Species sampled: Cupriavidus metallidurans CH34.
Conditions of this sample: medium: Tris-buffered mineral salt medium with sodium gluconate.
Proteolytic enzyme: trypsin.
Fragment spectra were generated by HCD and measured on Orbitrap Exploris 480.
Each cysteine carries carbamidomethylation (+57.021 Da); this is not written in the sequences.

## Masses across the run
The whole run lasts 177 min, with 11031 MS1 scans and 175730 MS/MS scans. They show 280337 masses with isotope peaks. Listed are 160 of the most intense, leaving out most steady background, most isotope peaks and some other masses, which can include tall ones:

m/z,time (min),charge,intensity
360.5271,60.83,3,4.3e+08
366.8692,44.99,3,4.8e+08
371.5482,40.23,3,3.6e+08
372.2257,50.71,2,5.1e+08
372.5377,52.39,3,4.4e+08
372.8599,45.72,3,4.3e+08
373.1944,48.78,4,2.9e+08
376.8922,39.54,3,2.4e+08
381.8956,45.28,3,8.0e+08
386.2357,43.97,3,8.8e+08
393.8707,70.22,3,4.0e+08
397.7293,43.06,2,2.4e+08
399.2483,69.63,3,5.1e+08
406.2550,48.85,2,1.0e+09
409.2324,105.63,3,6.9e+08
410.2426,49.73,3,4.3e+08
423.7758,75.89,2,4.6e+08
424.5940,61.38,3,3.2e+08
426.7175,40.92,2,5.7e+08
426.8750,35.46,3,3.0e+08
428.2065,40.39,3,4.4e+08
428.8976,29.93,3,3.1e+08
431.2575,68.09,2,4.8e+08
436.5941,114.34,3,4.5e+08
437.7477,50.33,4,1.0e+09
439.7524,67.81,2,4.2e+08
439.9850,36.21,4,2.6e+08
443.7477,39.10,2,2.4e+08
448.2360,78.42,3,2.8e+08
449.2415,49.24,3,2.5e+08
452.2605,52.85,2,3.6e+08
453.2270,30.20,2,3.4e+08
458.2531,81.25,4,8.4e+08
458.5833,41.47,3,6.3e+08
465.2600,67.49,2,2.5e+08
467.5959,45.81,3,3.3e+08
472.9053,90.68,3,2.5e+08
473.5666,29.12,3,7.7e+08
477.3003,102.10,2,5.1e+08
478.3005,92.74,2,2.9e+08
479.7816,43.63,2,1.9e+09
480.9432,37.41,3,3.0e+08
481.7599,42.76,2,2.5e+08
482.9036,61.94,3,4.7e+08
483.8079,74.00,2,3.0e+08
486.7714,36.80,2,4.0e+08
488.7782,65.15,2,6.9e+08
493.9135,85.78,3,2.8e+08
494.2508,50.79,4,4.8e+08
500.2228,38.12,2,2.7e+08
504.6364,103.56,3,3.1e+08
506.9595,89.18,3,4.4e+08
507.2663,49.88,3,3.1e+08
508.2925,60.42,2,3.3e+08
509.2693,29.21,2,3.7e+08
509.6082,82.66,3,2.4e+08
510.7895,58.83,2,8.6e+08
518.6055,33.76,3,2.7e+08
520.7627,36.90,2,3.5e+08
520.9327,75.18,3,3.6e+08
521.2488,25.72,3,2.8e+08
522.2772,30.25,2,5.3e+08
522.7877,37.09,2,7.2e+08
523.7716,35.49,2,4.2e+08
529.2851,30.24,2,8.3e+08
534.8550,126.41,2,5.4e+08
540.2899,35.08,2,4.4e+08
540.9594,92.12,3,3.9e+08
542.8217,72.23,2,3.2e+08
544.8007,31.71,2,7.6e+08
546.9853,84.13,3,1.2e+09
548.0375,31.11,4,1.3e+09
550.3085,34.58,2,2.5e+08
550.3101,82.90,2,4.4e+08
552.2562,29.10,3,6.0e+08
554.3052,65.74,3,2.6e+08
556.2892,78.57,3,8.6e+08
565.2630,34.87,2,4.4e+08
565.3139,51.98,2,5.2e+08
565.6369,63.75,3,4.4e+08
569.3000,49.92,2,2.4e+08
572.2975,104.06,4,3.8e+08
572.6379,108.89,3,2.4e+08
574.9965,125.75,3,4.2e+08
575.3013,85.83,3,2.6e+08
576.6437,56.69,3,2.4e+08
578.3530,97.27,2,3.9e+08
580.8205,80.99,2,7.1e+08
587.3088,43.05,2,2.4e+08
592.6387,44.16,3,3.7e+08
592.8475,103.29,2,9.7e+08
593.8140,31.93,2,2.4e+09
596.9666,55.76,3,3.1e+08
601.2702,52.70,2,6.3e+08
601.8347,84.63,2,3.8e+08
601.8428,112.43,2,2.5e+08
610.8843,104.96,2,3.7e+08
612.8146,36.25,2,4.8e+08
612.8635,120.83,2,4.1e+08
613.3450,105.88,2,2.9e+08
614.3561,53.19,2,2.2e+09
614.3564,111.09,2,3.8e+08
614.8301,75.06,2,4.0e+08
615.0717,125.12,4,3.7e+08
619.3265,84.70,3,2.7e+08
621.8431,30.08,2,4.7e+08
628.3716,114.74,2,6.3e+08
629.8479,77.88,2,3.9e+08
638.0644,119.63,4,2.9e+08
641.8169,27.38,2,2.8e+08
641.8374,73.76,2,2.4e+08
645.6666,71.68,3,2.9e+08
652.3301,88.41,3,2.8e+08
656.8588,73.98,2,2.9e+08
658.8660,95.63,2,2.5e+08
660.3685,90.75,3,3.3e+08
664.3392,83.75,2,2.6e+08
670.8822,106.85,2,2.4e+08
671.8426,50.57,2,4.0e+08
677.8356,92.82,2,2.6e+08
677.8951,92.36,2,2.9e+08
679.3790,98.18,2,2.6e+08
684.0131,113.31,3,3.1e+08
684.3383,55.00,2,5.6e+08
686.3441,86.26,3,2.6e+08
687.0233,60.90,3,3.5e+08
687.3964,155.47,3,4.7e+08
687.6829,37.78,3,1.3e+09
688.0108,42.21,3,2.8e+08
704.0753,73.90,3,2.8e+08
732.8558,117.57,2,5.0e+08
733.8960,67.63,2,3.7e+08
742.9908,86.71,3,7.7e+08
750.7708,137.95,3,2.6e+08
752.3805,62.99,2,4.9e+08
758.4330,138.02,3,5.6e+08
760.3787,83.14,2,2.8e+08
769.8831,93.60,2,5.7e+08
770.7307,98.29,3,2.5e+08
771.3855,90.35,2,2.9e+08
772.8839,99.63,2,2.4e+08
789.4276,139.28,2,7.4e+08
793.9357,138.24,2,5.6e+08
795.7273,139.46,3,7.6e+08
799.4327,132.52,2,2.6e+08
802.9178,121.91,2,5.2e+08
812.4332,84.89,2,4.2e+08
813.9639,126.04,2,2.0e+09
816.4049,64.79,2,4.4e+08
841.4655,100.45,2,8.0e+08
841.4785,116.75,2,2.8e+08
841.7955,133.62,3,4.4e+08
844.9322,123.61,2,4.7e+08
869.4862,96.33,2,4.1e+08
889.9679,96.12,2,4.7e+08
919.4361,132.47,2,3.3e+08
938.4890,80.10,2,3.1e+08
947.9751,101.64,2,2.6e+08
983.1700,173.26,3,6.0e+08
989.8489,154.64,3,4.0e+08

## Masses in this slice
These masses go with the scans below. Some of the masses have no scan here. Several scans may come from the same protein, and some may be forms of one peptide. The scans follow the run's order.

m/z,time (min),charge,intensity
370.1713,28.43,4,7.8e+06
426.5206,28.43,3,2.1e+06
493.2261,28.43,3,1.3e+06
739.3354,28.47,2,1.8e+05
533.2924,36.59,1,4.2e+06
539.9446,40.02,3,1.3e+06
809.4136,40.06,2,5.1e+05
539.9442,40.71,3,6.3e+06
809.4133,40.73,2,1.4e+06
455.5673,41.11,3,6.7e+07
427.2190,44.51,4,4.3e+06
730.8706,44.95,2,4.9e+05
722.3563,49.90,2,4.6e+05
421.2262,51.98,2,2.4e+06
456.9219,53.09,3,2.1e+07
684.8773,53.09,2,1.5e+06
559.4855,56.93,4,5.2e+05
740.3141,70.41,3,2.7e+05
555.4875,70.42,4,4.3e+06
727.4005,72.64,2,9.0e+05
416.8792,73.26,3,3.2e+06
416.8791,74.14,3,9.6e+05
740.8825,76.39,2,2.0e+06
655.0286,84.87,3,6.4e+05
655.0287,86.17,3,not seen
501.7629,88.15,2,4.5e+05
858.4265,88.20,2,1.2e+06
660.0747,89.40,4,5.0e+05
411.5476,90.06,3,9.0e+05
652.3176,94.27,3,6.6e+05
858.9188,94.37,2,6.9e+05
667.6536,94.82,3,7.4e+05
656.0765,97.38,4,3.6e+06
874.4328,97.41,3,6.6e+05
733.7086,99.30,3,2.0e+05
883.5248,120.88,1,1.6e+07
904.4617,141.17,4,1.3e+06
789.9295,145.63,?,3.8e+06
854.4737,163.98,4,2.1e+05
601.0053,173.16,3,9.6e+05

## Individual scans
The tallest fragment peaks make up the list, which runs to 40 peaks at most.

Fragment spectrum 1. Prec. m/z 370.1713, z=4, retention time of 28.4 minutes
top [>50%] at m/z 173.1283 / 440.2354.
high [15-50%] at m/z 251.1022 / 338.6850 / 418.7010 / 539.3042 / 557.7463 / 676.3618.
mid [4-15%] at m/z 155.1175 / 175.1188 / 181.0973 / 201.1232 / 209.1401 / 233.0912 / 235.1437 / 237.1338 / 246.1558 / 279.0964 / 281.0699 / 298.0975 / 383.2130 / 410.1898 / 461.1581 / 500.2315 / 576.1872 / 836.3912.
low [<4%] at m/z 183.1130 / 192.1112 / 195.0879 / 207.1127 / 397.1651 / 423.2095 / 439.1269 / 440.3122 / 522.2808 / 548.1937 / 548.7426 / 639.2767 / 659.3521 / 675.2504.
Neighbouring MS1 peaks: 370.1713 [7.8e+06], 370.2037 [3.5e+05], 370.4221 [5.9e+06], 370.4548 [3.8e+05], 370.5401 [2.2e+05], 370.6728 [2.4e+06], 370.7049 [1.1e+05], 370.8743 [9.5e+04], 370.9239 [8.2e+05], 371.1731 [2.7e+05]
Fragment ions: a2 (173.1283) | y4 (440.2354) | y5 (539.3042) | y6 (676.3618) | internal-YD-CO (251.1022) | y7++ (418.7010) | y9++ (557.7463) | y6++ (338.6850) | y1 (175.1188) | y2 (246.1558) | y7 (836.3912) | b2 (201.1232) | y8++ (500.2315) | internal-CH (298.0975) | y3 (383.2130) | internal-YD (279.0964) | internal-HV-CO (209.1401) | internal-YCH (461.1581) | y7-NH3++ (410.1898) | internal-DYCH (576.1872) | internal-HV (237.1338) | y4-NH3 (423.2095) | internal-GH (195.0879) | y3++ (192.1112) | y5-NH3 (522.2808) | internal-CHV (397.1651) | internal-DYC (439.1269) | y9-H2O++ (548.7426) | y10++ (639.2767) | b2-H2O (183.1130)
Candidate peptides: {"TVYDYCHVGHAR": 0.99}
Protein: Cysteine--tRNA ligase (cysS, Q1LPF5)

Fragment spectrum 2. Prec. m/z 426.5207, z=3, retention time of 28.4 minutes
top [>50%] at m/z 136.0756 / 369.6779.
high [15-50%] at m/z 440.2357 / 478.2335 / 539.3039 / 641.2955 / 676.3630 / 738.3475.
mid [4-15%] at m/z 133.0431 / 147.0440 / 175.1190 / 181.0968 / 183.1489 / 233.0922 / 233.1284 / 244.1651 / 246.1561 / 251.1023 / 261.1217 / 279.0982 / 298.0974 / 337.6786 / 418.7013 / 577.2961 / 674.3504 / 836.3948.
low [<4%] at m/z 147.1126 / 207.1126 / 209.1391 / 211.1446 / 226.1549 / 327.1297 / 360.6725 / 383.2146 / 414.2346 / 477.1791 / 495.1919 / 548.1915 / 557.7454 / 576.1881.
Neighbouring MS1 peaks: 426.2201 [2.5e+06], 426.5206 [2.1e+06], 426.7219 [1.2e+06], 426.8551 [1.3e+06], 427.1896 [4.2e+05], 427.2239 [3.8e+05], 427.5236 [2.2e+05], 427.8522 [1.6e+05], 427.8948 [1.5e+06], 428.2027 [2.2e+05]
Against scan 1, this peptide measures about 200.12 Da lighter. The two peak together, so the shorter may have broken off the longer in the ion source. The peaks in common include scan 1's y2, y3, y4, y5, y6, y7, y7++ and y9++.
Fragment ions: imm. Y (136.0756) | y4 (440.2357) | y5 (539.3039) | y6 (676.3630) | a2 (251.1023) | y1 (175.1190) | y7++ (418.7013) | imm. C(cam) (133.0431) | y7 (836.3948) | internal-CH (298.0974) | b2 (279.0982) | y2 (246.1561) | y9++ (557.7454) | y3 (383.2146) | internal-DYCH (576.1881)
Candidate peptides: {"YDYCHVGHAR": 0.99}
Protein: Cysteine--tRNA ligase (cysS, Q1LPF5)

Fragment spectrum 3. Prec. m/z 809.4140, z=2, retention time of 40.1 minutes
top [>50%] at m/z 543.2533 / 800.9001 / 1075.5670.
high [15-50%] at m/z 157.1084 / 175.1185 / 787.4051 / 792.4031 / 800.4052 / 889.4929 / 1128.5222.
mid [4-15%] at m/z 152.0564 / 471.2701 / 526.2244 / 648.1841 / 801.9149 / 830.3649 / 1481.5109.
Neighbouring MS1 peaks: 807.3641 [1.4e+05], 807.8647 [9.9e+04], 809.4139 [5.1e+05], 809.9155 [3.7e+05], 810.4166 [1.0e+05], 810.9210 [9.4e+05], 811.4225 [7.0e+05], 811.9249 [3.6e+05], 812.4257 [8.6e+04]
Fragment ions: precursor-NH3++ (800.9001) | y10 (1075.5670) | b5 (543.2533) | y1 (175.1185) | precursor-H2O++ (800.4052) | b11 (1128.5222) | y1-H2O (157.1084) | y8 (889.4929) | b5-NH3 (526.2244) | b8 (830.3649)
Candidate peptides: {"RAAEN[Deamidated]GETIGQLTTR": 0.90}
Protein: Cysteine--tRNA ligase (cysS, Q1LPF5)

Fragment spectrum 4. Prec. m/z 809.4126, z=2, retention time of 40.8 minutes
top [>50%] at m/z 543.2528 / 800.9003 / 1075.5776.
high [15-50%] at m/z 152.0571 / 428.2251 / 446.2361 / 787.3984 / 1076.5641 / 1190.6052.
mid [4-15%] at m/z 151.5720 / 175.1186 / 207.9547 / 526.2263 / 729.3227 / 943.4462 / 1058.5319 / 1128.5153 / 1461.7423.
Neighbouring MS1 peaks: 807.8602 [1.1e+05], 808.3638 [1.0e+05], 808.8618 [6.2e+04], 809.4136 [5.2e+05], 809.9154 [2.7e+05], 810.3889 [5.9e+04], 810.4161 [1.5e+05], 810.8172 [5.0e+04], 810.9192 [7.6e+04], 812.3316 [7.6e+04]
Same precursor as scan 3. Shared peaks include that scan's b5, b11, y1 and y10.
Fragment ions: y10 (1075.5776) | b5 (543.2528) | precursor-NH3++ (800.9003) | b4 (428.2251) | y11 (1190.6052) | b5-NH3 (526.2263) | b9 (943.4462) | y14 (1461.7423) | y1 (175.1186) | b11 (1128.5153) | y10-NH3 (1058.5319) | b7 (729.3227)
Candidate peptides: {"RAAEN[Deamidated]GETIGQLTTR": 0.99}
Protein: Cysteine--tRNA ligase (cysS, Q1LPF5)

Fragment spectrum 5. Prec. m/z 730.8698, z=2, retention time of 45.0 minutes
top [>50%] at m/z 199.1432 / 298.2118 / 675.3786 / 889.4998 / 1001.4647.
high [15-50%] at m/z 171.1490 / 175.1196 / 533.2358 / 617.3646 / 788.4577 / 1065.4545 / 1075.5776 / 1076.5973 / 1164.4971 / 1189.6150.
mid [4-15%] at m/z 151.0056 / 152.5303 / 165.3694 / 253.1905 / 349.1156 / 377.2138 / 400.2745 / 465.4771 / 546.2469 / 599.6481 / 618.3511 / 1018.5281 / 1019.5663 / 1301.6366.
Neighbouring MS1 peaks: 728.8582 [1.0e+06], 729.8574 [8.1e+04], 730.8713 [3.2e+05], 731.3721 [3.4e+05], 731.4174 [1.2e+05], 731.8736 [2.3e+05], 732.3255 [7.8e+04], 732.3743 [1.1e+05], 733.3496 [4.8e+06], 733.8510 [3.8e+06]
Relative to scan 3, the neutral mass is about 157.09 Da lighter. Shared peaks include that scan's y1, y8 and y10.
Fragment ions: y6 (675.3786) | y8 (889.4998) | y7 (788.4577) | y10 (1075.5776) | y11 (1189.6150) | y1 (175.1196) | y12-NH3 (1301.6366) | y5 (618.3511) | y3 (377.2138)
Candidate peptides: {"AAENGETIGQLTTR": 0.99}
Protein: Cysteine--tRNA ligase (cysS, Q1LPF5)

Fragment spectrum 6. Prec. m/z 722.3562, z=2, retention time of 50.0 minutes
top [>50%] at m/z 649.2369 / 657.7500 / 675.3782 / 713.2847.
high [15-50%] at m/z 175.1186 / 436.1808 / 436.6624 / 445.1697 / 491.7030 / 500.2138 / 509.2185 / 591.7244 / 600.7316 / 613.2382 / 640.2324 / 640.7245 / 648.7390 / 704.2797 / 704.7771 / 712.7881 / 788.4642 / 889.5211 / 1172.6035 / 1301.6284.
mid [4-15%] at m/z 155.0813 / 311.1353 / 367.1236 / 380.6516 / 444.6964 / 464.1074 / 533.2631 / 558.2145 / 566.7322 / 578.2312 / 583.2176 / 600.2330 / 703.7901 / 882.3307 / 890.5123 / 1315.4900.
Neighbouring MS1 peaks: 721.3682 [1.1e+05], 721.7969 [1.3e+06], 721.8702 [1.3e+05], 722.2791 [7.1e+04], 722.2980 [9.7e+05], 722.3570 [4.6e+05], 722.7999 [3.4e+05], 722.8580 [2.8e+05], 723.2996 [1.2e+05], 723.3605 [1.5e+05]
Fragment ions: y6 (675.3782) | y7 (788.4642) | y8 (889.5211) | y11 (1172.6035) | y1 (175.1186) | y12 (1301.6284)
Candidate peptides: {"AAEN[Ammonia-loss]GETIGQLTTR": 0.40}
Protein: Cysteine--tRNA ligase (cysS, Q1LPF5), if the peptide is right

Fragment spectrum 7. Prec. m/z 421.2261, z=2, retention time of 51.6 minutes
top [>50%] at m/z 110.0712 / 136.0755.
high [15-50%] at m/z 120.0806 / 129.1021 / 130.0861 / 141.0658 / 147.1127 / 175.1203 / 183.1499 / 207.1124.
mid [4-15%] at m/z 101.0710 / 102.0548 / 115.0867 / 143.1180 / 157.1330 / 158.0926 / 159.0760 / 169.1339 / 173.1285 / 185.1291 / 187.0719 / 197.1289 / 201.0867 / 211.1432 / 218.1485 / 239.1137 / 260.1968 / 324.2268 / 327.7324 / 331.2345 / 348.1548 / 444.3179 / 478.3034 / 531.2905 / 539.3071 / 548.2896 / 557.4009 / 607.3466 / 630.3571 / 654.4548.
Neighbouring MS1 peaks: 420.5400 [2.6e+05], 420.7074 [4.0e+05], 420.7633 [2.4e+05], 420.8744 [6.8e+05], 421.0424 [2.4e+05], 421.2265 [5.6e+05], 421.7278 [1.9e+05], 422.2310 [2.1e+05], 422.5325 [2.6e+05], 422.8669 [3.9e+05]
Fragment ions: imm. Y (136.0755) | a2 (207.1124) | y1-H2O (129.1021) | imm. F (120.0806) | y1 (147.1127) | y1-NH3 (130.0861) | y5 (607.3466) | y2 (260.1968) | internal-EAF (348.1548) | y4 (478.3034) | imm. E (102.0548)
Candidate peptides: {"AYEAFLK": 0.99}
Protein: Beta-alanine-pyruvate aminotransferase (aptA, Q1LRY5)

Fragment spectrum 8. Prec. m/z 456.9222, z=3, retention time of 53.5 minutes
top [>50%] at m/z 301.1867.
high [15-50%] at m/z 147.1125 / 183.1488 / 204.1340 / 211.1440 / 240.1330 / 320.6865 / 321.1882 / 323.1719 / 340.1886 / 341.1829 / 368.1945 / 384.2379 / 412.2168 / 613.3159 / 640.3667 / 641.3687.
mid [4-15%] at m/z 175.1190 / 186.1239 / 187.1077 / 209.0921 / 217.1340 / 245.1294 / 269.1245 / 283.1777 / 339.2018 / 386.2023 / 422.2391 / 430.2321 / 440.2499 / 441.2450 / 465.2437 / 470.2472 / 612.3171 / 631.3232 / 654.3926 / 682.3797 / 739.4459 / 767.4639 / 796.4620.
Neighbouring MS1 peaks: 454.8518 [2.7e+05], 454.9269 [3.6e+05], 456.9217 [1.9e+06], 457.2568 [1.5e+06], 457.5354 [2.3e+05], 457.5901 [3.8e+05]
Fragment ions: y3 (301.1867) | internal-PI-CO (183.1488) | b2-H2O (240.1330) | y6 (640.3667) | y4-H2O (412.2168) | y2 (204.1340) | internal-PI (211.1440) | y6++ (320.6865) | y1 (147.1125) | internal-PIE (340.1886) | b3-H2O (368.1945) | y2-NH3 (187.1077) | b3 (386.2023) | internal-PF (245.1294) | y4 (430.2321) | y2-H2O (186.1239) | internal-PF-CO (217.1340) | b4-H2O (465.2437) | b5-H2O (612.3171) | y3-H2O (283.1777)
Candidate peptides: {"EKQPFVPIEPGK": 0.99}
Protein: Cysteine--tRNA ligase (cysS, Q1LPF5)

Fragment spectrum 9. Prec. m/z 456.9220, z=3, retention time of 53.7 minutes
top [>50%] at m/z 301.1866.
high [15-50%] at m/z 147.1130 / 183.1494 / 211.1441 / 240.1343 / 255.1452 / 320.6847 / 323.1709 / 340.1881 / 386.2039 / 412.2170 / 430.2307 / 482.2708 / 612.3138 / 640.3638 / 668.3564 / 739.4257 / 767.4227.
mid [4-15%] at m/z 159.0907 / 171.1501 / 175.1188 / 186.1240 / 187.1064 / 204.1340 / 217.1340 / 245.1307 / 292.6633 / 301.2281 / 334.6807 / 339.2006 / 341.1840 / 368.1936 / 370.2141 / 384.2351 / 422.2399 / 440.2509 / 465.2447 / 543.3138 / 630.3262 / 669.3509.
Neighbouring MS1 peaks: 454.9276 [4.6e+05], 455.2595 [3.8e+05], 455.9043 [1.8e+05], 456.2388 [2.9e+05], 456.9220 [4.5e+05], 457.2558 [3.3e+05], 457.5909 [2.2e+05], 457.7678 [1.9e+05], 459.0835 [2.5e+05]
Same precursor as scan 8 and at about the same time. Recurring here: that scan's b3, y1, y2, y3, y4, y6 and y6++.
Fragment ions: y3 (301.1866) | y6 (640.3638) | y1 (147.1130) | internal-PI-CO (183.1494) | b2-H2O (240.1343) | y6++ (320.6847) | y4-H2O (412.2170) | b5-H2O (612.3138) | y7 (739.4257) | internal-PI (211.1441) | b3 (386.2039) | y4 (430.2307) | internal-PIE (340.1881) | y2 (204.1340) | b5 (630.3262) | b3-H2O (368.1936) | b4-H2O (465.2447) | y7++ (370.2141) | y5 (543.3138) | y2-NH3 (187.1064) | y2-H2O (186.1240)
Candidate peptides: {"EKQPFVPIEPGK": 0.99}
Protein: Cysteine--tRNA ligase (cysS, Q1LPF5)

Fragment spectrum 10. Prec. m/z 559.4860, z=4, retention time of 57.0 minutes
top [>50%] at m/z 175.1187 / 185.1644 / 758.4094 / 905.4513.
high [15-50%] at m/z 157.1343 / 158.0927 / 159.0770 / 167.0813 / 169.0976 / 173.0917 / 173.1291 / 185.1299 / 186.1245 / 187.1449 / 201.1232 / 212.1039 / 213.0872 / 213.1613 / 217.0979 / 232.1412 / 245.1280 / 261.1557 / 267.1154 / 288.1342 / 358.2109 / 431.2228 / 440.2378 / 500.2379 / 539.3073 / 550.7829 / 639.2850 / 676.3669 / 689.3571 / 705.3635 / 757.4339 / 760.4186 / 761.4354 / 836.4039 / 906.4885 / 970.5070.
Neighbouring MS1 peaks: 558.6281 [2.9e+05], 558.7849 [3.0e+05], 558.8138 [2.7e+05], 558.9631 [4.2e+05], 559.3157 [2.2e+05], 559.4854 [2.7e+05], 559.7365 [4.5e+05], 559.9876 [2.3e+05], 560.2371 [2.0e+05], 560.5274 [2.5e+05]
Relative to scan 1, the neutral mass is about 757.26 Da heavier. Recurring here: scan 1's y1, y4, y5, y6, y7, y8++ and y10++.
Fragment ions: y1 (175.1187) | a2 (267.1154) | y4 (440.2378) | y10++ (639.2850) | y6 (676.3669) | y5 (539.3073) | y8++ (500.2379) | y7 (836.4039) | y1-NH3 (158.0927)
Candidate peptides: {"MYVCGM[Oxidation]TVYDYCHVGHAR": 0.60, "M[Oxidation]YVCGMTVYDYCHVGHAR": 0.25}
Protein: Cysteine--tRNA ligase (cysS, Q1LPF5)

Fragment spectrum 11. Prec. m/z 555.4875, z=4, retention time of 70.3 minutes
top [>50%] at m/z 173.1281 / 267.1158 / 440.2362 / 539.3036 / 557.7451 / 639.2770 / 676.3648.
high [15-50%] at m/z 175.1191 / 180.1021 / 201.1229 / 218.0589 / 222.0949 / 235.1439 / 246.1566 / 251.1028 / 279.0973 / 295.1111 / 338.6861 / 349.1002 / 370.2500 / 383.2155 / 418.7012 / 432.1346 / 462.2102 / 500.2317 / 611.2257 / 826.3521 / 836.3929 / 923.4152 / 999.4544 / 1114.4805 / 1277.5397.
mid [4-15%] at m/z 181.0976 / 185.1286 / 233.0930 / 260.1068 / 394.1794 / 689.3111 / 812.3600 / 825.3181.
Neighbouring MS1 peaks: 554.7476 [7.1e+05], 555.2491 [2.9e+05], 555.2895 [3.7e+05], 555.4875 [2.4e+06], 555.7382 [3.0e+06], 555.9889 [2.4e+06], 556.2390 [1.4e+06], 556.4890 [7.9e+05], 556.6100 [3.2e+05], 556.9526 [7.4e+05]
Against scan 1, the neutral mass is about 741.26 Da heavier. Shared peaks include scan 1's y5, y6, y6++, y7, y7++, y8++, y9++ and y10++.
Fragment ions: y4 (440.2362) | y10++ (639.2770) | y6 (676.3648) | y5 (539.3036) | a2 (267.1158) | y9++ (557.7451) | internal-TV-CO (173.1281) | y8++ (500.2317) | y1 (175.1191) | y7 (836.3929) | b2 (295.1111) | internal-CGM (349.1002) | y9 (1114.4805) | y8 (999.4544) | y6++ (338.6861) | y7++ (418.7012) | y10 (1277.5397) | internal-YD-CO (251.1028) | internal-YD (279.0973) | internal-CG (218.0589) | internal-TV (201.1229) | y2 (246.1566) | b5 (611.2257) | y3 (383.2155) | internal-VC (260.1068) | internal-MT (233.0930) | b3 (394.1794)
Candidate peptides: {"MYVCGMTVYDYCHVGHAR": 0.99}
Protein: Cysteine--tRNA ligase (cysS, Q1LPF5)

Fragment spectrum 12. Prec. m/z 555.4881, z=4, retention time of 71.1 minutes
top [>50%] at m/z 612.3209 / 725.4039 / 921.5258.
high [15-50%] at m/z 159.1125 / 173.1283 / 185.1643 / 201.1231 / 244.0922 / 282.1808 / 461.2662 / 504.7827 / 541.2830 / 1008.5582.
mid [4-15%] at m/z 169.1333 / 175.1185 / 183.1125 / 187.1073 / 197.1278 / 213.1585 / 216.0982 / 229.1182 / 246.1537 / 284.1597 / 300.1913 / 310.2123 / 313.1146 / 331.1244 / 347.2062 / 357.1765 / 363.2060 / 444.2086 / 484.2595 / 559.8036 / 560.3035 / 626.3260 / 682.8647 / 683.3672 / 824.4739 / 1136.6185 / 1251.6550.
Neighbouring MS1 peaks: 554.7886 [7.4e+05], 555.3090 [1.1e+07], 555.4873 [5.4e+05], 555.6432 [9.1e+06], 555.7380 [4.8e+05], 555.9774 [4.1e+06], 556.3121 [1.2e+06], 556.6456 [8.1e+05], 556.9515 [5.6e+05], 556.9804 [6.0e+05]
Fragment ions: y1 (175.1185) | y2 (246.1537)
Candidate peptides: {"MYVCGMTVYDYCHVGHAR": 0.60}
Protein: Cysteine--tRNA ligase (cysS, Q1LPF5), if the peptide is right
Looks chimeric with: LSVLDQSPVIAGHTAR (3+, m/z 555.31): b2 (201.1231) | b3 (300.1913) | y3 (347.2062) | y4 (484.2595) | y5 (541.2830) | y6 (612.3209) | y7 (725.4039) | y8 (824.4739) | y9 (921.5258) | y10 (1008.5582) | y11 (1136.6185)

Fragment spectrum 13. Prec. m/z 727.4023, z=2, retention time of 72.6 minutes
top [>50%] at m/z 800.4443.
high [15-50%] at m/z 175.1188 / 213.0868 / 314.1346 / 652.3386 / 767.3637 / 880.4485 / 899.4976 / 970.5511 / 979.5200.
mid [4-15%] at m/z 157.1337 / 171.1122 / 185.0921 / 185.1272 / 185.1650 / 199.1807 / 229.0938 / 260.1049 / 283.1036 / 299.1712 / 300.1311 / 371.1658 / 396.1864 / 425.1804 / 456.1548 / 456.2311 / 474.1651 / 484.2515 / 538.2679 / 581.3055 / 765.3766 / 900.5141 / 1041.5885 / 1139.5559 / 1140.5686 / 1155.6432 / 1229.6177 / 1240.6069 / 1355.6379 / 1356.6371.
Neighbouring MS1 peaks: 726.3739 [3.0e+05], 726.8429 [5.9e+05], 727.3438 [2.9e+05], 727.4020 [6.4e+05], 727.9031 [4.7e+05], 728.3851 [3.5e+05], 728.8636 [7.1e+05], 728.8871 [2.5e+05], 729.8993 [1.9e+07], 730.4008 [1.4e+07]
Fragment ions: y8 (800.4443) | y10 (970.5511) | y1 (175.1188) | internal-NN (229.0938) | internal-NNA (300.1311) | y11 (1041.5885) | a2 (157.1337) | internal-NNAA (371.1658) | b5 (484.2515) | b3 (299.1712) | b2 (185.1272) | internal-MGA (260.1049) | b4-NH3 (396.1864) | internal-AV (171.1122)
Candidate peptides: {"AINNAAVPMGAVAVR": 0.99}
Protein: Beta-alanine-pyruvate aminotransferase (aptA, Q1LRY5)

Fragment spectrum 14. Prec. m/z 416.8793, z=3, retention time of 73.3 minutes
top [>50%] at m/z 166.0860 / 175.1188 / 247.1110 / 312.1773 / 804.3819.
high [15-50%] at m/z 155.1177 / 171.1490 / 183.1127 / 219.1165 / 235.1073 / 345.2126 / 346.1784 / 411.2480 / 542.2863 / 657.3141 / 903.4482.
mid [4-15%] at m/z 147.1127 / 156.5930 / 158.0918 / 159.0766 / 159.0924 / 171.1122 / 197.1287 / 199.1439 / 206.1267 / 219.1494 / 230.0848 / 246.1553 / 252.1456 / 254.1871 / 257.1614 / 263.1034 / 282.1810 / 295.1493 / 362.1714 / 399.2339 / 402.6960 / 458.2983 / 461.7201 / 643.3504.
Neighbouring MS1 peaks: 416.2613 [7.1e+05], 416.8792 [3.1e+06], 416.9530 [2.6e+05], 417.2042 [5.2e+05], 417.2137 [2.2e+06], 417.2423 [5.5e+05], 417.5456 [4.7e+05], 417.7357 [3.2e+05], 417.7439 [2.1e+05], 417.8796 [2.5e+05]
Fragment ions: y1 (175.1188) | y6 (804.3819) | y2 (312.1773) | b2 (247.1110) | y4 (542.2863) | internal-VV-CO (171.1490) | y5 (657.3141) | y3 (411.2480) | a2 (219.1165) | internal-FD-CO (235.1073) | y7 (903.4482) | b3 (346.1784) | b2-CH4SO (183.1127) | internal-VV (199.1439) | internal-FD (263.1034) | b3-CH4SO (282.1810) | y2-NH3 (295.1493) | y1-NH3 (158.0918) | y2++ (156.5930) | y6++ (402.6960) | internal-VFD (362.1714) | y3++ (206.1267)
Candidate peptides: {"VM[Oxidation]VVFDMVHR": 0.99}
Protein: Cysteine--tRNA ligase (cysS, Q1LPF5)

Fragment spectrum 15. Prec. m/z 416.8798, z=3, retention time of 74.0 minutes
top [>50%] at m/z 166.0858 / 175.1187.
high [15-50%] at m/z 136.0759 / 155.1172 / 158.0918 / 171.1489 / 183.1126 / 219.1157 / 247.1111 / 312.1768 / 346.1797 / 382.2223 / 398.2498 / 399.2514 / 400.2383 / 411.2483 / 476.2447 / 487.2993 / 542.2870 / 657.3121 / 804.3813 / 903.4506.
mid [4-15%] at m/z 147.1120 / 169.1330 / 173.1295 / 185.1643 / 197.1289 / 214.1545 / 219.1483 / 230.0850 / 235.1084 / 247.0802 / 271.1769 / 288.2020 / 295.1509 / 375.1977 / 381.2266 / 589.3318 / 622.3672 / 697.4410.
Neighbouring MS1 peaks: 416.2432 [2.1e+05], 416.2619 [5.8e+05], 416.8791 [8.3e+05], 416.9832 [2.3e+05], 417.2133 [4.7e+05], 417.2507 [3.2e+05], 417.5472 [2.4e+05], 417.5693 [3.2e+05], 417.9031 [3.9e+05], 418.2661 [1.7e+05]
Same precursor as scan 14. Recurring here: that scan's b3, y1, y2, y3, y4, y5, y6 and y7.
Fragment ions: y1 (175.1187) | y6 (804.3813) | y2 (312.1768) | y1-NH3 (158.0918) | y4 (542.2870) | b2 (247.1111) | y5 (657.3121) | y3 (411.2483) | b2-CH4SO (183.1126) | a2 (219.1157) | b3 (346.1797) | y7 (903.4506) | y2-NH3 (295.1509)
Candidate peptides: {"VM[Oxidation]VVFDMVHR": 0.99}
Protein: Cysteine--tRNA ligase (cysS, Q1LPF5)

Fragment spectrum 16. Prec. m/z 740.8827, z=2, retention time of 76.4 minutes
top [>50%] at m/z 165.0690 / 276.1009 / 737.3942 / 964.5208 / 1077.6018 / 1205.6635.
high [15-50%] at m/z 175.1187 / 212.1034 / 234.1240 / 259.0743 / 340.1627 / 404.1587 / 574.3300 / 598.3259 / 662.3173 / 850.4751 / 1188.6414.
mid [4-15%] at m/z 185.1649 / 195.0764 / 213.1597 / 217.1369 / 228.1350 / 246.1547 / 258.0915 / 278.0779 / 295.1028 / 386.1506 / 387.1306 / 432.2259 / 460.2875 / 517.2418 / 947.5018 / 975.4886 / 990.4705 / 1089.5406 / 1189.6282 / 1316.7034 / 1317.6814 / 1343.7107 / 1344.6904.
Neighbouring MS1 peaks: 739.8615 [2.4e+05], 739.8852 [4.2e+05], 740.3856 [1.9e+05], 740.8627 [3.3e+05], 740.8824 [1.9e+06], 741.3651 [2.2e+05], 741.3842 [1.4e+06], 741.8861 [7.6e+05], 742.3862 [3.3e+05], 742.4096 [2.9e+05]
Fragment ions: y8 (964.5208) | y9 (1077.6018) | y6 (737.3942) | y10 (1205.6635) | b2 (276.1009) | b3 (404.1587) | y7 (850.4751) | y1 (175.1187) | y5 (574.3300) | b2-NH3 (259.0743) | y10-NH3 (1188.6414) | b3-CH4SO (340.1627) | b2-CH4SO (212.1034) | y2 (246.1547) | y4 (460.2875) | y11-NH3 (1316.7034) | b4 (517.2418) | b2-H2O (258.0915) | y8-NH3 (947.5018) | b3-H2O (386.1506) | b3-NH3 (387.1306) | internal-LN (228.1350)
Candidate peptides: {"M[Oxidation]QQLNIYNTLAR": 0.99}
Protein: Cysteine--tRNA ligase (cysS, Q1LPF5)

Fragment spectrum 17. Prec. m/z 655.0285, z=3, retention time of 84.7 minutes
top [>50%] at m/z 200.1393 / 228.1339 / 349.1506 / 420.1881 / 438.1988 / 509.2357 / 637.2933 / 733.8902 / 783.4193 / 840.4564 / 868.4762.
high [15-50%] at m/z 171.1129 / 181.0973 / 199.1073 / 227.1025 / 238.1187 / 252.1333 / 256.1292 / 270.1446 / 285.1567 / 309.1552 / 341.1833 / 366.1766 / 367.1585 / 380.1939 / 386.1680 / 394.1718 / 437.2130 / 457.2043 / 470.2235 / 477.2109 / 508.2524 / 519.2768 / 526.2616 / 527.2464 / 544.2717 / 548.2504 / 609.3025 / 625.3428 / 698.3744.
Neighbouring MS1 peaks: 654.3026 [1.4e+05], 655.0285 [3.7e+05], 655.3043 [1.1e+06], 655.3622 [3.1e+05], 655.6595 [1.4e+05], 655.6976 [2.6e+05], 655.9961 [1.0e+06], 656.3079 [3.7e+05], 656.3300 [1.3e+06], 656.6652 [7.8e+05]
Fragment ions: y9 (868.4762) | y15++ (733.8902) | a2 (200.1393) | b2 (228.1339) | y16++ (783.4193) | y14++ (698.3744) | b3 (285.1567) | internal-PGAPG (380.1939) | y7 (625.3428)
Candidate peptides: {"NLGLVAGVELESRPGAPGAR": 0.90}
Protein: Beta-alanine-pyruvate aminotransferase (aptA, Q1LRY5)

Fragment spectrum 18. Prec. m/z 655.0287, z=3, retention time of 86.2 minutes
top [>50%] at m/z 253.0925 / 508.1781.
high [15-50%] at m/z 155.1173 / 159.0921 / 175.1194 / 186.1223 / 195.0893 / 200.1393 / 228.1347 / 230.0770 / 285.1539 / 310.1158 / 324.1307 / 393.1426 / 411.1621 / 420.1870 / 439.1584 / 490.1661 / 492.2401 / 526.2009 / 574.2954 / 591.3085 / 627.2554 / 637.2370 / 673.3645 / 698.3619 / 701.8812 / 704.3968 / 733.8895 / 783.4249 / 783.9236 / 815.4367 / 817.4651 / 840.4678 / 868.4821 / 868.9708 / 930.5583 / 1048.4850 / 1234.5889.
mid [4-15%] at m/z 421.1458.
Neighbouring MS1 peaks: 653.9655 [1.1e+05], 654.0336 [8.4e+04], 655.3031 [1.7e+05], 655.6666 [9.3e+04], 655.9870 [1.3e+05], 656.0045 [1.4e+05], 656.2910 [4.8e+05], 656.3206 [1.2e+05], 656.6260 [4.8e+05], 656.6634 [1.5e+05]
The same precursor as scan 17. The peaks in common include that scan's b2, b3, y9, y15++ and y16++.
Fragment ions: b2 (228.1347) | y1 (175.1194) | y9 (868.4821) | a2 (200.1393) | y15++ (733.8895) | b3 (285.1539) | y16++ (783.4249)
Candidate peptides: {"NLGLVAGVELESRPGAPGAR": 0.90}
Protein: Beta-alanine-pyruvate aminotransferase (aptA, Q1LRY5)

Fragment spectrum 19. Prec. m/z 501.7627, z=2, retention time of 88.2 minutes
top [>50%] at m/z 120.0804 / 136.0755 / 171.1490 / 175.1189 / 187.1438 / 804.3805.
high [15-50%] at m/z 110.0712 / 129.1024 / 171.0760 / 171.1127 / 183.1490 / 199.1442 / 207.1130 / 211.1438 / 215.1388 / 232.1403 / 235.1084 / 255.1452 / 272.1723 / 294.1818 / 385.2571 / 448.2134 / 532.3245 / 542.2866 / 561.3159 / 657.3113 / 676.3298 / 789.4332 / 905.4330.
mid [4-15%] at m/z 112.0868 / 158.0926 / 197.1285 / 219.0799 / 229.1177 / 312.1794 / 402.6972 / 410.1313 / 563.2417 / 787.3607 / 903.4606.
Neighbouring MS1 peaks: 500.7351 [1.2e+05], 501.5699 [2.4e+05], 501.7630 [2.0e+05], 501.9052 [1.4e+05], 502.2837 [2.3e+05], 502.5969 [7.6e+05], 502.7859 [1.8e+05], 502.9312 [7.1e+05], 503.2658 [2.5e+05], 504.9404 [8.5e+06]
Compared with scan 14, the neutral mass is about 246.11 Da lighter. The peaks in common include scan 14's y1, y2, y4, y5, y6, y6++ and y7.
Fragment ions: imm. F (120.0804) | a2 (171.1490) | y6 (804.3805) | y1 (175.1189) | y5 (657.3113) | y4 (542.2866) | b2 (199.1442) | imm. H (110.0712) | y6-NH3 (787.3607) | y2 (312.1794) | y1-NH3 (158.0926) | imm. R-NH3 (112.0868) | y6++ (402.6972) | y7 (903.4606)
Candidate peptides: {"VVFDMVHR": 0.99}
Protein: Cysteine--tRNA ligase (cysS, Q1LPF5)

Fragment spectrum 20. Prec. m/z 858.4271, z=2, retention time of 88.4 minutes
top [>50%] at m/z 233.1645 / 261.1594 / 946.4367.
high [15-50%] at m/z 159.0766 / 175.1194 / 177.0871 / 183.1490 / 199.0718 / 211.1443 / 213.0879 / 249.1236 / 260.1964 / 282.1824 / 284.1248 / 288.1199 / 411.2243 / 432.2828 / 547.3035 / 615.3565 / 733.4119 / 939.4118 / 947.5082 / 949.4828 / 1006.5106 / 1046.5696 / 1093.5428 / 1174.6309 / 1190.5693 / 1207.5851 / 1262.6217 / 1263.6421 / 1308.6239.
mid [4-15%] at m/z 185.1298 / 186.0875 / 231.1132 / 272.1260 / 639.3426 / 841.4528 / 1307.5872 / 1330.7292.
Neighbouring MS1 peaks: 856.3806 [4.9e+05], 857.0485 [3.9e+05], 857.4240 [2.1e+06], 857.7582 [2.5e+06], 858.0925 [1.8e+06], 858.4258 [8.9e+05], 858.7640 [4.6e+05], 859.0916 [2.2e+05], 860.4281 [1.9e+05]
Fragment ions: b2 (261.1594) | a2 (233.1645) | y11 (1093.5428) | y13 (1308.6239) | y10 (1006.5106) | y12 (1207.5851) | y5 (547.3035) | y4 (432.2828) | y7 (733.4119) | internal-FT (249.1236) | internal-DTA (288.1199) | y9 (949.4828) | y12-NH3 (1190.5693) | y2 (260.1964) | internal-FT-H2O (231.1132) | internal-AL (185.1298)
Candidate peptides: {"IFFTNSGSESVDTALK": 0.99}
Protein: Beta-alanine-pyruvate aminotransferase (aptA, Q1LRY5)

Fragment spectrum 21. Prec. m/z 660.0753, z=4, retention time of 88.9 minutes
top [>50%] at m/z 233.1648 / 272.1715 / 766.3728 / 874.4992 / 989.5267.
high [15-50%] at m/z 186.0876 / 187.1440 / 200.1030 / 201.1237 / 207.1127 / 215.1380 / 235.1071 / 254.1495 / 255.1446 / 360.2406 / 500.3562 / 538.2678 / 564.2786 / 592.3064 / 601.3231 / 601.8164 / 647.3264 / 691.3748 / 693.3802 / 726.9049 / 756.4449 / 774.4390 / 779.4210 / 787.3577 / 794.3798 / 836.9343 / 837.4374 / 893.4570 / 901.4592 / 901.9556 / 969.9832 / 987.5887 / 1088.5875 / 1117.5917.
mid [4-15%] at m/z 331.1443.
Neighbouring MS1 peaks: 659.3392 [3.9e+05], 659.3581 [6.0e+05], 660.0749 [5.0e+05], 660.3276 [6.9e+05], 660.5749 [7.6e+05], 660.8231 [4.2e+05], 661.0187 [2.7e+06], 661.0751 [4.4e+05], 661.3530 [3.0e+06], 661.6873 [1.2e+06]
Fragment ions: a2 (233.1648) | y2 (272.1715) | y16++ iso1 (901.9556) | y10++ (601.3231) | y16++ (901.4592) | y2-NH3 (255.1446) | y4 (564.2786) | y15++ iso1 (837.4374) | y10-H2O++ (592.3064) | y15++ (836.9343) | y14++ (779.4210) | y17++ (969.9832) | y12++ (693.3802)
Candidate peptides: {"FIQYM[Oxidation]HEDATALGVIRPDYEPR": 0.90}
Protein: Cysteine--tRNA ligase (cysS, Q1LPF5)

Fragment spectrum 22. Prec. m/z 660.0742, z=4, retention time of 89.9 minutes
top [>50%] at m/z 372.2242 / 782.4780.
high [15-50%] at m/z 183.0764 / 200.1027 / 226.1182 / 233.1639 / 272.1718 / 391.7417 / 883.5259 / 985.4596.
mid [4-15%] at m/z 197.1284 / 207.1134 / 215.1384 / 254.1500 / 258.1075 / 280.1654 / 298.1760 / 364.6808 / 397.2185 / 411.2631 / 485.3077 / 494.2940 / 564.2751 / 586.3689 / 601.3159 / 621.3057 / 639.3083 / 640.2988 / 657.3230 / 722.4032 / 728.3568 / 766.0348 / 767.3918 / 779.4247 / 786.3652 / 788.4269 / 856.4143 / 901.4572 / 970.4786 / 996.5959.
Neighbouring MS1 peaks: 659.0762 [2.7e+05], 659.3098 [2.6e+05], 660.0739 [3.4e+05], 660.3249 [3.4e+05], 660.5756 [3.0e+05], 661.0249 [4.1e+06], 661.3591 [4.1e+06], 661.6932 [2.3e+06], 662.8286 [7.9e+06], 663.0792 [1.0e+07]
The same precursor as scan 21. Shared peaks include that scan's y2, y4, y10++, y14++ and y16++.
Fragment ions: a2 (233.1639) | y2 (272.1718) | y10++ (601.3159) | y4 (564.2751) | y16++ (901.4572) | b16+++ (621.3057) | y14++ (779.4247)
Candidate peptides: {"FIQYM[Oxidation]HEDATALGVIRPDYEPR": 0.90}
Protein: Cysteine--tRNA ligase (cysS, Q1LPF5)
Looks chimeric with: AQADGTLAQEITPVTIPQK (3+, m/z 661.03): b2 (200.1027) | y3 (372.2242) | y4 (485.3077) | b7 (657.3230) | b8 (728.3568) | y7 (782.4780) | b9 (856.4143) | y8 (883.5259) | b10 (985.4596)

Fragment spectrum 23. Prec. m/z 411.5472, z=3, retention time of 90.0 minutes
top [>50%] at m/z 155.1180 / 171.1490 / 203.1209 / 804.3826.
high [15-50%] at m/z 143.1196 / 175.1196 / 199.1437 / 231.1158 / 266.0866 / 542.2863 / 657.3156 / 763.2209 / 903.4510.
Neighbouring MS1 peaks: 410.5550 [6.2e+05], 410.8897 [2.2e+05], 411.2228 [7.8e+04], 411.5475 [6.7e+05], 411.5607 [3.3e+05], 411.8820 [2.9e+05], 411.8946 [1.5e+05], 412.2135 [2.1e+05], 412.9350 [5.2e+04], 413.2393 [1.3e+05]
Compared with scan 14, the neutral mass is about 16.00 Da lighter. The peaks in common include scan 14's y1, y4, y5, y6 and y7. Moved by the same mass: scan 14's b2 to 231.1158.
Fragment ions: a2 (203.1209) | y6 (804.3826) | internal-VV-CO (171.1490) | b2 (231.1158) | y4 (542.2863) | y5 (657.3156) | y1 (175.1196) | internal-VV (199.1437) | y7 (903.4510)
Candidate peptides: {"VMVVFDMVHR": 0.99}
Protein: Cysteine--tRNA ligase (cysS, Q1LPF5)

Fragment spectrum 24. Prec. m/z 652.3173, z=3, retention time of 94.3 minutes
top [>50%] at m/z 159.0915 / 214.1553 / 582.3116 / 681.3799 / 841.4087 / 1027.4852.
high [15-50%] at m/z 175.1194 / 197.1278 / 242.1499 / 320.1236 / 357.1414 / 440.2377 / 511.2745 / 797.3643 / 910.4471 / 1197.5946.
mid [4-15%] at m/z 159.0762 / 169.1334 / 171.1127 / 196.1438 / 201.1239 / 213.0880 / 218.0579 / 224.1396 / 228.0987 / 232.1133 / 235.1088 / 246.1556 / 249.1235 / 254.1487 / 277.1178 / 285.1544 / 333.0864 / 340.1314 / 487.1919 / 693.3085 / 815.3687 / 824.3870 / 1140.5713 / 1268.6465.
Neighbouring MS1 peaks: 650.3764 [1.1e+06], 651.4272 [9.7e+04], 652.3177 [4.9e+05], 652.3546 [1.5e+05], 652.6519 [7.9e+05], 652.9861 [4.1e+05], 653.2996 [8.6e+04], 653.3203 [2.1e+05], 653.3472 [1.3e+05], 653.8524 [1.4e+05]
Fragment ions: y6 (582.3116) | imm. W (159.0915) | y8 (841.4087) | a2 (214.1553) | y7 (681.3799) | y9 (1027.4852) | y5 (511.2745) | y4 (440.2377) | b2 (242.1499) | y1 (175.1194) | b8-H2O (797.3643) | b9-H2O (910.4471) | y11 (1197.5946) | y10 (1140.5713) | internal-GL (171.1127) | y12 (1268.6465) | y2 (246.1556) | y8-NH3 (824.3870) | b2-H2O (224.1396) | internal-GC (218.0579) | b8 (815.3687) | internal-DGC (333.0864)
Candidate peptides: {"QILDGCAGLWCVAAGHAR": 0.99}
Protein: Beta-alanine-pyruvate aminotransferase (aptA, Q1LRY5)

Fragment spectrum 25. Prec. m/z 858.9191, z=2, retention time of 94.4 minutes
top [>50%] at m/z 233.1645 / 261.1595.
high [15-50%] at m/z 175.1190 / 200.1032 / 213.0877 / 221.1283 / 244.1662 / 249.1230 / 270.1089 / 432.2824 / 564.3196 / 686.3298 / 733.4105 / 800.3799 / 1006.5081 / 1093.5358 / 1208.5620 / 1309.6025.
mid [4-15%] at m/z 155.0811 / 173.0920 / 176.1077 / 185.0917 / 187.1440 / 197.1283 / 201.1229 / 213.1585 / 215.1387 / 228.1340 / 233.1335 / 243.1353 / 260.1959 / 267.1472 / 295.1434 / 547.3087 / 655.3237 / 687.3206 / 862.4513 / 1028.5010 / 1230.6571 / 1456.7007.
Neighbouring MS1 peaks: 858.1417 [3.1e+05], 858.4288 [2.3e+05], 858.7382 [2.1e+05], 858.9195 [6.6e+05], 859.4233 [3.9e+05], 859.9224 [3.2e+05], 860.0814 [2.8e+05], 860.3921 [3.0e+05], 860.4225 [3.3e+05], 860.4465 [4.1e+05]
Compared with scan 20, this peptide measures about 0.98 Da heavier. Shared peaks include scan 20's b2, y2, y4, y5, y7, y10 and y11. Moved by the same mass: scan 20's y12 to 1208.5620, y13 to 1309.6025.
Fragment ions: a2 (233.1645) | b2 (261.1595) | y12 (1208.5620) | y13 (1309.6025) | y4 (432.2824) | y10 (1006.5081) | y11 (1093.5358) | internal-FT (249.1230) | internal-FT-CO (221.1283) | y7 (733.4105) | y5 (547.3087) | y2 (260.1959) | internal-TA (173.0920) | y8 (862.4513) | internal-FF (295.1434) | internal-FF-CO (267.1472) | internal-TA-H2O (155.0811)
Candidate peptides: {"IFFTN[Deamidated]SGSESVDTALK": 0.99}
Protein: Beta-alanine-pyruvate aminotransferase (aptA, Q1LRY5)

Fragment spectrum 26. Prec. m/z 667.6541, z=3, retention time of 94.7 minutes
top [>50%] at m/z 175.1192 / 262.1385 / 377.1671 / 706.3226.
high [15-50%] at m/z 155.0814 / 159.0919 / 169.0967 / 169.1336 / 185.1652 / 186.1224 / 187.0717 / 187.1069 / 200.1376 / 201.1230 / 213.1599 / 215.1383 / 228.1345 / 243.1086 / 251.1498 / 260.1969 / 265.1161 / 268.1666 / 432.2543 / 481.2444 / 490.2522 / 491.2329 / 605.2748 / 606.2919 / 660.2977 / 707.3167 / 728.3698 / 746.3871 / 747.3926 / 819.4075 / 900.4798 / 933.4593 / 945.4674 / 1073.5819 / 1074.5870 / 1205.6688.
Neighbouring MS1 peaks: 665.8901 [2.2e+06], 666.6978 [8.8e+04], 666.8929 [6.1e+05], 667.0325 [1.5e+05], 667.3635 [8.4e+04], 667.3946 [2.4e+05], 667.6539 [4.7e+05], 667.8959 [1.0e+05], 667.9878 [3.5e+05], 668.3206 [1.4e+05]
Fragment ions: y6 (706.3226) | y2 (262.1385) | y3 (377.1671) | y7 (819.4075) | y4 (490.2522) | y8 (933.4593) | b7-H2O (660.2977) | y5 (605.2748)
Candidate peptides: {"AAGYDVTYVQNITDIDDK": 0.90}
Protein: Cysteine--tRNA ligase (cysS, Q1LPF5)

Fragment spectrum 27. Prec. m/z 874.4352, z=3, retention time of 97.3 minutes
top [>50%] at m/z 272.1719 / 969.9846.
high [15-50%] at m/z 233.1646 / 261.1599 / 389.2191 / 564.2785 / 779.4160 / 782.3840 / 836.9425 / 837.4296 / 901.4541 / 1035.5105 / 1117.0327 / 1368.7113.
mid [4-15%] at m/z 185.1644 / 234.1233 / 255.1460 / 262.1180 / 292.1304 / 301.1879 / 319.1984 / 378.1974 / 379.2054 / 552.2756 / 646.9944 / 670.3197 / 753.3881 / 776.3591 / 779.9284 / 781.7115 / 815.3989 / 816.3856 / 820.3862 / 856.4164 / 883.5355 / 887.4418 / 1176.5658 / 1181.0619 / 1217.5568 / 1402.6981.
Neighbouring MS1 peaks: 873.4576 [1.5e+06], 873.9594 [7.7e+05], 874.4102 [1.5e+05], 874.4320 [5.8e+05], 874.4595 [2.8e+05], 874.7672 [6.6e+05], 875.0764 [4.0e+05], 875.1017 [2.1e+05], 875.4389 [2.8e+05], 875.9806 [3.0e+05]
Relative to scan 22, this peptide measures about 15.98 Da lighter. Shared peaks include scan 22's y2, y4, y14++ and y16++.
Fragment ions: y2 (272.1719) | y17++ (969.9846) | a2 (233.1646) | b3 (389.2191) | y18++ (1035.5105) | y4 (564.2785) | y14++ (779.4160) | y19++ (1117.0327) | y16++ (901.4541) | y15++ (836.9425) | y12-NH3 (1368.7113) | b2 (261.1599) | y20++ (1181.0619) | b4 (552.2756) | internal-QY (292.1304) | y6 (776.3591) | b6 (820.3862) | y2-NH3 (255.1460)
Candidate peptides: {"FIQYMHEDATALGVIRPDYEPR": 0.90}
Protein: Cysteine--tRNA ligase (cysS, Q1LPF5)

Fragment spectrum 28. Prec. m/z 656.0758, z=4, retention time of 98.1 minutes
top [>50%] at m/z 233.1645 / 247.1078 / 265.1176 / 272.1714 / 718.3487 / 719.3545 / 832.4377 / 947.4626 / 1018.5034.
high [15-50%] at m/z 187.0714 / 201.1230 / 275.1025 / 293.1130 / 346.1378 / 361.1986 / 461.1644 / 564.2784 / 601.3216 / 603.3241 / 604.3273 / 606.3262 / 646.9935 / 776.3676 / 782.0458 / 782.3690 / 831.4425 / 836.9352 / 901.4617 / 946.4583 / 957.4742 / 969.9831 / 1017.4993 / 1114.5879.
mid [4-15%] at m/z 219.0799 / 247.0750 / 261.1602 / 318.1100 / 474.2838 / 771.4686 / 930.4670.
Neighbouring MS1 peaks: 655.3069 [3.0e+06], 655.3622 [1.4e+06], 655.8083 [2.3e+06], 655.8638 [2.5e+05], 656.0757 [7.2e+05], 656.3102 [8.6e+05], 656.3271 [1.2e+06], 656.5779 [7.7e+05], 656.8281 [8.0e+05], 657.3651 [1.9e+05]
The same neutral mass as scan 27, at another charge. Recurring here: scan 27's b2, y2, y4, y6, y15++, y16++ and y17++.
Fragment ions: y2 (272.1714) | a2 (233.1645) | y4 (564.2784) | y16++ (901.4617) | y17+++ (646.9935) | y15++ (836.9352) | y17++ (969.9831) | y6 (776.3676) | y10++ (601.3216) | b2 (261.1602)
Candidate peptides: {"FIQYMHEDATALGVIRPDYEPR": 0.90}
Protein: Cysteine--tRNA ligase (cysS, Q1LPF5)
Looks chimeric with: EYADLDEIWR (2+, m/z 655.31): b2 (293.1130) | y2 (361.1986) | y3 (474.2838) | y4 (603.3241) | y5 (718.3487) | y6 (831.4425) | y7 (946.4583) | y8 (1017.4993)

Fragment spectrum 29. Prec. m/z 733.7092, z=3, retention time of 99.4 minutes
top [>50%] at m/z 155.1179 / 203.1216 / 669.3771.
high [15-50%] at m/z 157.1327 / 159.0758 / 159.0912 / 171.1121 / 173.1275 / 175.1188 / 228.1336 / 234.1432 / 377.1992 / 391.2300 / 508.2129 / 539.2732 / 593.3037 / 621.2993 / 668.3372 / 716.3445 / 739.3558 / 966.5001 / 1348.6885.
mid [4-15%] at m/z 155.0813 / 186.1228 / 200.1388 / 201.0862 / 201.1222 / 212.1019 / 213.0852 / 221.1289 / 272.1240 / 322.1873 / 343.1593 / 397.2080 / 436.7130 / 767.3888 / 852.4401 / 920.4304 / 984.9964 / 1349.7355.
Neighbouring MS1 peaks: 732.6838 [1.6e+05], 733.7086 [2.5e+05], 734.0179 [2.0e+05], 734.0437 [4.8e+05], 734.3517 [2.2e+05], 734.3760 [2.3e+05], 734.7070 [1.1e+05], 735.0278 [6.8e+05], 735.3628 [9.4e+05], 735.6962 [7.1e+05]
Fragment ions: a2 (203.1216) | internal-PGTDHL (621.2993) | y7 (739.3558) | y13 (1348.6885) | y2 (234.1432) | y9 (966.5001) | y5 (539.2732) | internal-PGTDH (508.2129) | y6 (668.3372) | internal-AEAA (343.1593) | y3 (397.2080) | y19++ (984.9964) | y8 (852.4401) | internal-AEA (272.1240)
Candidate peptides: {"VMPGTDHLPATLNIAEAAYSK": 0.90}
Protein: Beta-alanine-pyruvate aminotransferase (aptA, Q1LRY5)

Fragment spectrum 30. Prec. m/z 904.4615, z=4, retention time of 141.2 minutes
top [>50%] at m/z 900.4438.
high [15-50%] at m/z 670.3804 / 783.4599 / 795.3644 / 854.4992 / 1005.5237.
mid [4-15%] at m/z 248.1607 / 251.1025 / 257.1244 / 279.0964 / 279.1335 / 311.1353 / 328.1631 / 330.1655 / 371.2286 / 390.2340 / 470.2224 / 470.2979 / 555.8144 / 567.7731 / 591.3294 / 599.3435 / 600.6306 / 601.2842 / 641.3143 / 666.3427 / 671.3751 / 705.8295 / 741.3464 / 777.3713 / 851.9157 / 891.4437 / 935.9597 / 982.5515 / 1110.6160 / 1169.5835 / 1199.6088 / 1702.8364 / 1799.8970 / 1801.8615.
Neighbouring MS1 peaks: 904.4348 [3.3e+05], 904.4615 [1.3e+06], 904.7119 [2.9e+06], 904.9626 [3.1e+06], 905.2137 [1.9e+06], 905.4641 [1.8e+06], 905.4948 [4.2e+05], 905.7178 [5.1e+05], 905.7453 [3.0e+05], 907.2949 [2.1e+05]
Fragment ions: y16++ (900.4438) | b7 (783.4599) | y9 (1005.5237) | b6 (670.3804) | b8 (854.4992) | y16 (1799.8970) | b9 (982.5515) | b11++ (591.3294) | y15++ (851.9157) | y4 (390.2340) | y15 (1702.8364) | y2 (248.1607) | y17++ (935.9597) | internal-TLD (330.1655) | internal-AQQ (328.1631) | y8-NH3 (891.4437) | b10++ (555.8144) | internal-PPFQM (601.2842) | y11 (1199.6088) | y6 (666.3427) | y7-H2O (777.3713) | b5 (599.3435) | b10 (1110.6160) | internal-QQ (257.1244) | y16+++ (600.6306) | internal-DY (279.0964) | b3 (371.2286) | internal-DY-CO (251.1025) | b4 (470.2979)
Candidate peptides: {"KEIVEAIAQQAATLDYAPPFQMGHPLEFEAATK": 0.99}
Protein: Beta-alanine-pyruvate aminotransferase (aptA, Q1LRY5)

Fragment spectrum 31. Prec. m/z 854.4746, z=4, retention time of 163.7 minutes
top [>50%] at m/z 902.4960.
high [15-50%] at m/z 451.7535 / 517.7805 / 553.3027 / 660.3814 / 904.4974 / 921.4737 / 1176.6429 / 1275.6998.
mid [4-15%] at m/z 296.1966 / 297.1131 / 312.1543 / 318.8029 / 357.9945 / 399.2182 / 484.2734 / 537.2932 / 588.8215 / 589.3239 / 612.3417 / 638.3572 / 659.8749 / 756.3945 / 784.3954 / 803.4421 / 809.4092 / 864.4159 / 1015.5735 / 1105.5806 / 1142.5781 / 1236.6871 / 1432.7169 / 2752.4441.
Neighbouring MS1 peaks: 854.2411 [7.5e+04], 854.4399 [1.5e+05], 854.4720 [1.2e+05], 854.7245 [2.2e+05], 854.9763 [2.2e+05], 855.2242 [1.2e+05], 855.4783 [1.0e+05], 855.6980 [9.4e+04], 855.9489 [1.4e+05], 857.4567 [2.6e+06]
Fragment ions: y8 (902.4960) | b9 (921.4737) | b13 (1275.6998) | y8++ (451.7535) | b11++ (553.3027) | b12 (1176.6429) | b10++ (517.7805) | b12++ iso1 (589.3239) | b12++ (588.8215) | y9 (1015.5735) | b13++ (638.3572) | b11 (1105.5806)
Candidate peptides: {"LVALHDASNIAAVIVEPMAGSAGVLIPPVGYLEK": 0.60}
Protein: Beta-alanine-pyruvate aminotransferase (aptA, Q1LRY5), if the peptide is right

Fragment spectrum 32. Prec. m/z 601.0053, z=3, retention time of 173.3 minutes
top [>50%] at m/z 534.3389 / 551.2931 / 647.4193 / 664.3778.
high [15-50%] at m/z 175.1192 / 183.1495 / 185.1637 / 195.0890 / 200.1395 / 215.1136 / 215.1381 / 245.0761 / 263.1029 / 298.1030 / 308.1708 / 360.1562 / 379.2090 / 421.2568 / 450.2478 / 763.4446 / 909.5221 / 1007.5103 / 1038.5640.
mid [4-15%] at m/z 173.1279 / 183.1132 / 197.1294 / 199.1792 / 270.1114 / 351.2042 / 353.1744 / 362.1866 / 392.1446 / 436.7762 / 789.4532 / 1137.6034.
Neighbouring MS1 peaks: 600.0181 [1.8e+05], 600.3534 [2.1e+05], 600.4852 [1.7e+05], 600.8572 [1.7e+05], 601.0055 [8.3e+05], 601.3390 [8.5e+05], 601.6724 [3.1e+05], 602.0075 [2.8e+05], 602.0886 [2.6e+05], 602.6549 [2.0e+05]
Fragment ions: y6 (664.3778) | y5 (551.2931) | b5 (534.3389) | b6 (647.4193) | y4 (450.2478) | b9 (1038.5640) | y1 (175.1192) | b8 (909.5221) | b4 (421.2568) | internal-FD (263.1029) | internal-DE (245.0761) | b3 (308.1708) | y7 (763.4446) | y3 (379.2090) | y9 (1007.5103) | internal-IT (215.1381) | y2-NH3 (215.1136) | b2 (195.0890) | y3-NH3 (362.1866) | internal-IT-H2O (197.1294) | internal-FDE (392.1446)
Candidate peptides: {"HGILLIFDEVITAFGR": 0.99}
Protein: Beta-alanine-pyruvate aminotransferase (aptA, Q1LRY5)

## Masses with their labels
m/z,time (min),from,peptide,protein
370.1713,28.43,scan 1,TVYDYCHVGHAR,cysS
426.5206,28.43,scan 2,YDYCHVGHAR,cysS
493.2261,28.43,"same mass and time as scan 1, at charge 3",TVYDYCHVGHAR,cysS
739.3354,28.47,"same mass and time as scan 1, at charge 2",TVYDYCHVGHAR,cysS
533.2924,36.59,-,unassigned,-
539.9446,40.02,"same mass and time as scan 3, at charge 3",RAAEN[Deamidated]GETIGQLTTR,cysS
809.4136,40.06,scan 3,RAAEN[Deamidated]GETIGQLTTR,cysS
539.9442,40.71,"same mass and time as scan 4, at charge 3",RAAEN[Deamidated]GETIGQLTTR,cysS
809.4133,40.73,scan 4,RAAEN[Deamidated]GETIGQLTTR,cysS
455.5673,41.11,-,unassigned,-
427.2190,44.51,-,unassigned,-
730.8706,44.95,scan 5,AAENGETIGQLTTR,cysS
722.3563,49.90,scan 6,AAEN[Ammonia-loss]GETIGQLTTR (only a guess),"cysS, if the peptide is right"
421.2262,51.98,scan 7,AYEAFLK,aptA
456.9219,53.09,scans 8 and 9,EKQPFVPIEPGK,cysS
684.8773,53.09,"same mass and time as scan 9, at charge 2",EKQPFVPIEPGK,cysS
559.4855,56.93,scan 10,MYVCGM[Oxidation]TVYDYCHVGHAR (site uncertain),cysS
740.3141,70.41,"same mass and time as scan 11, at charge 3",MYVCGMTVYDYCHVGHAR,cysS
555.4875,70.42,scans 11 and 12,MYVCGMTVYDYCHVGHAR,cysS
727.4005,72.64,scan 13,AINNAAVPMGAVAVR,aptA
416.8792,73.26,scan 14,VM[Oxidation]VVFDMVHR,cysS
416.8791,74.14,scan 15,VM[Oxidation]VVFDMVHR,cysS
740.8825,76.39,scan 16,M[Oxidation]QQLNIYNTLAR,cysS
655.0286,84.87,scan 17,NLGLVAGVELESRPGAPGAR,aptA
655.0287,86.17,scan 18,NLGLVAGVELESRPGAPGAR,aptA
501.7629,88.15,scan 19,VVFDMVHR,cysS
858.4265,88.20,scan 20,IFFTNSGSESVDTALK,aptA
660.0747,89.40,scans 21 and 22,FIQYM[Oxidation]HEDATALGVIRPDYEPR,cysS
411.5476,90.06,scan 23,VMVVFDMVHR,cysS
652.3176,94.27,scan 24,QILDGCAGLWCVAAGHAR,aptA
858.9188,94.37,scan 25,IFFTN[Deamidated]SGSESVDTALK,aptA
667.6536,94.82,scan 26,AAGYDVTYVQNITDIDDK,cysS
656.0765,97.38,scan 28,FIQYMHEDATALGVIRPDYEPR,cysS
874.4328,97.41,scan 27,FIQYMHEDATALGVIRPDYEPR,cysS
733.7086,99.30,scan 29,VMPGTDHLPATLNIAEAAYSK,aptA
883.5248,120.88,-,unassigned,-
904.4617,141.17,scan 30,KEIVEAIAQQAATLDYAPPFQMGHPLEFEAATK,aptA
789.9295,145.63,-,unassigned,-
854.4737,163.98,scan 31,LVALHDASNIAAVIVEPMAGSAGVLIPPVGYLEK (uncertain),"aptA, if the peptide is right"
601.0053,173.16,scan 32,HGILLIFDEVITAFGR,aptA

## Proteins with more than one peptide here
- Scans 1, 2, 3, 4, 5, 8, 9, 10, 11, 14, 15, 16, 19, 21, 22, 23, 26, 27 and 28: 11 peptides of Cysteine--tRNA ligase (cysS, Q1LPF5). These scans cover residues 30-53, 56-83, 87-104 and 108-144 of its 491 residues. Scans 6 and 12 may belong here too.
- Scans 7, 13, 17, 18, 20, 24, 25, 29, 30 and 32: 8 peptides of Beta-alanine-pyruvate aminotransferase (aptA, Q1LRY5). These scans cover residues 46-96, 108-123, 171-191, 248-263, 285-299 and 374-400 of its 443 residues. Scan 31 may belong here too.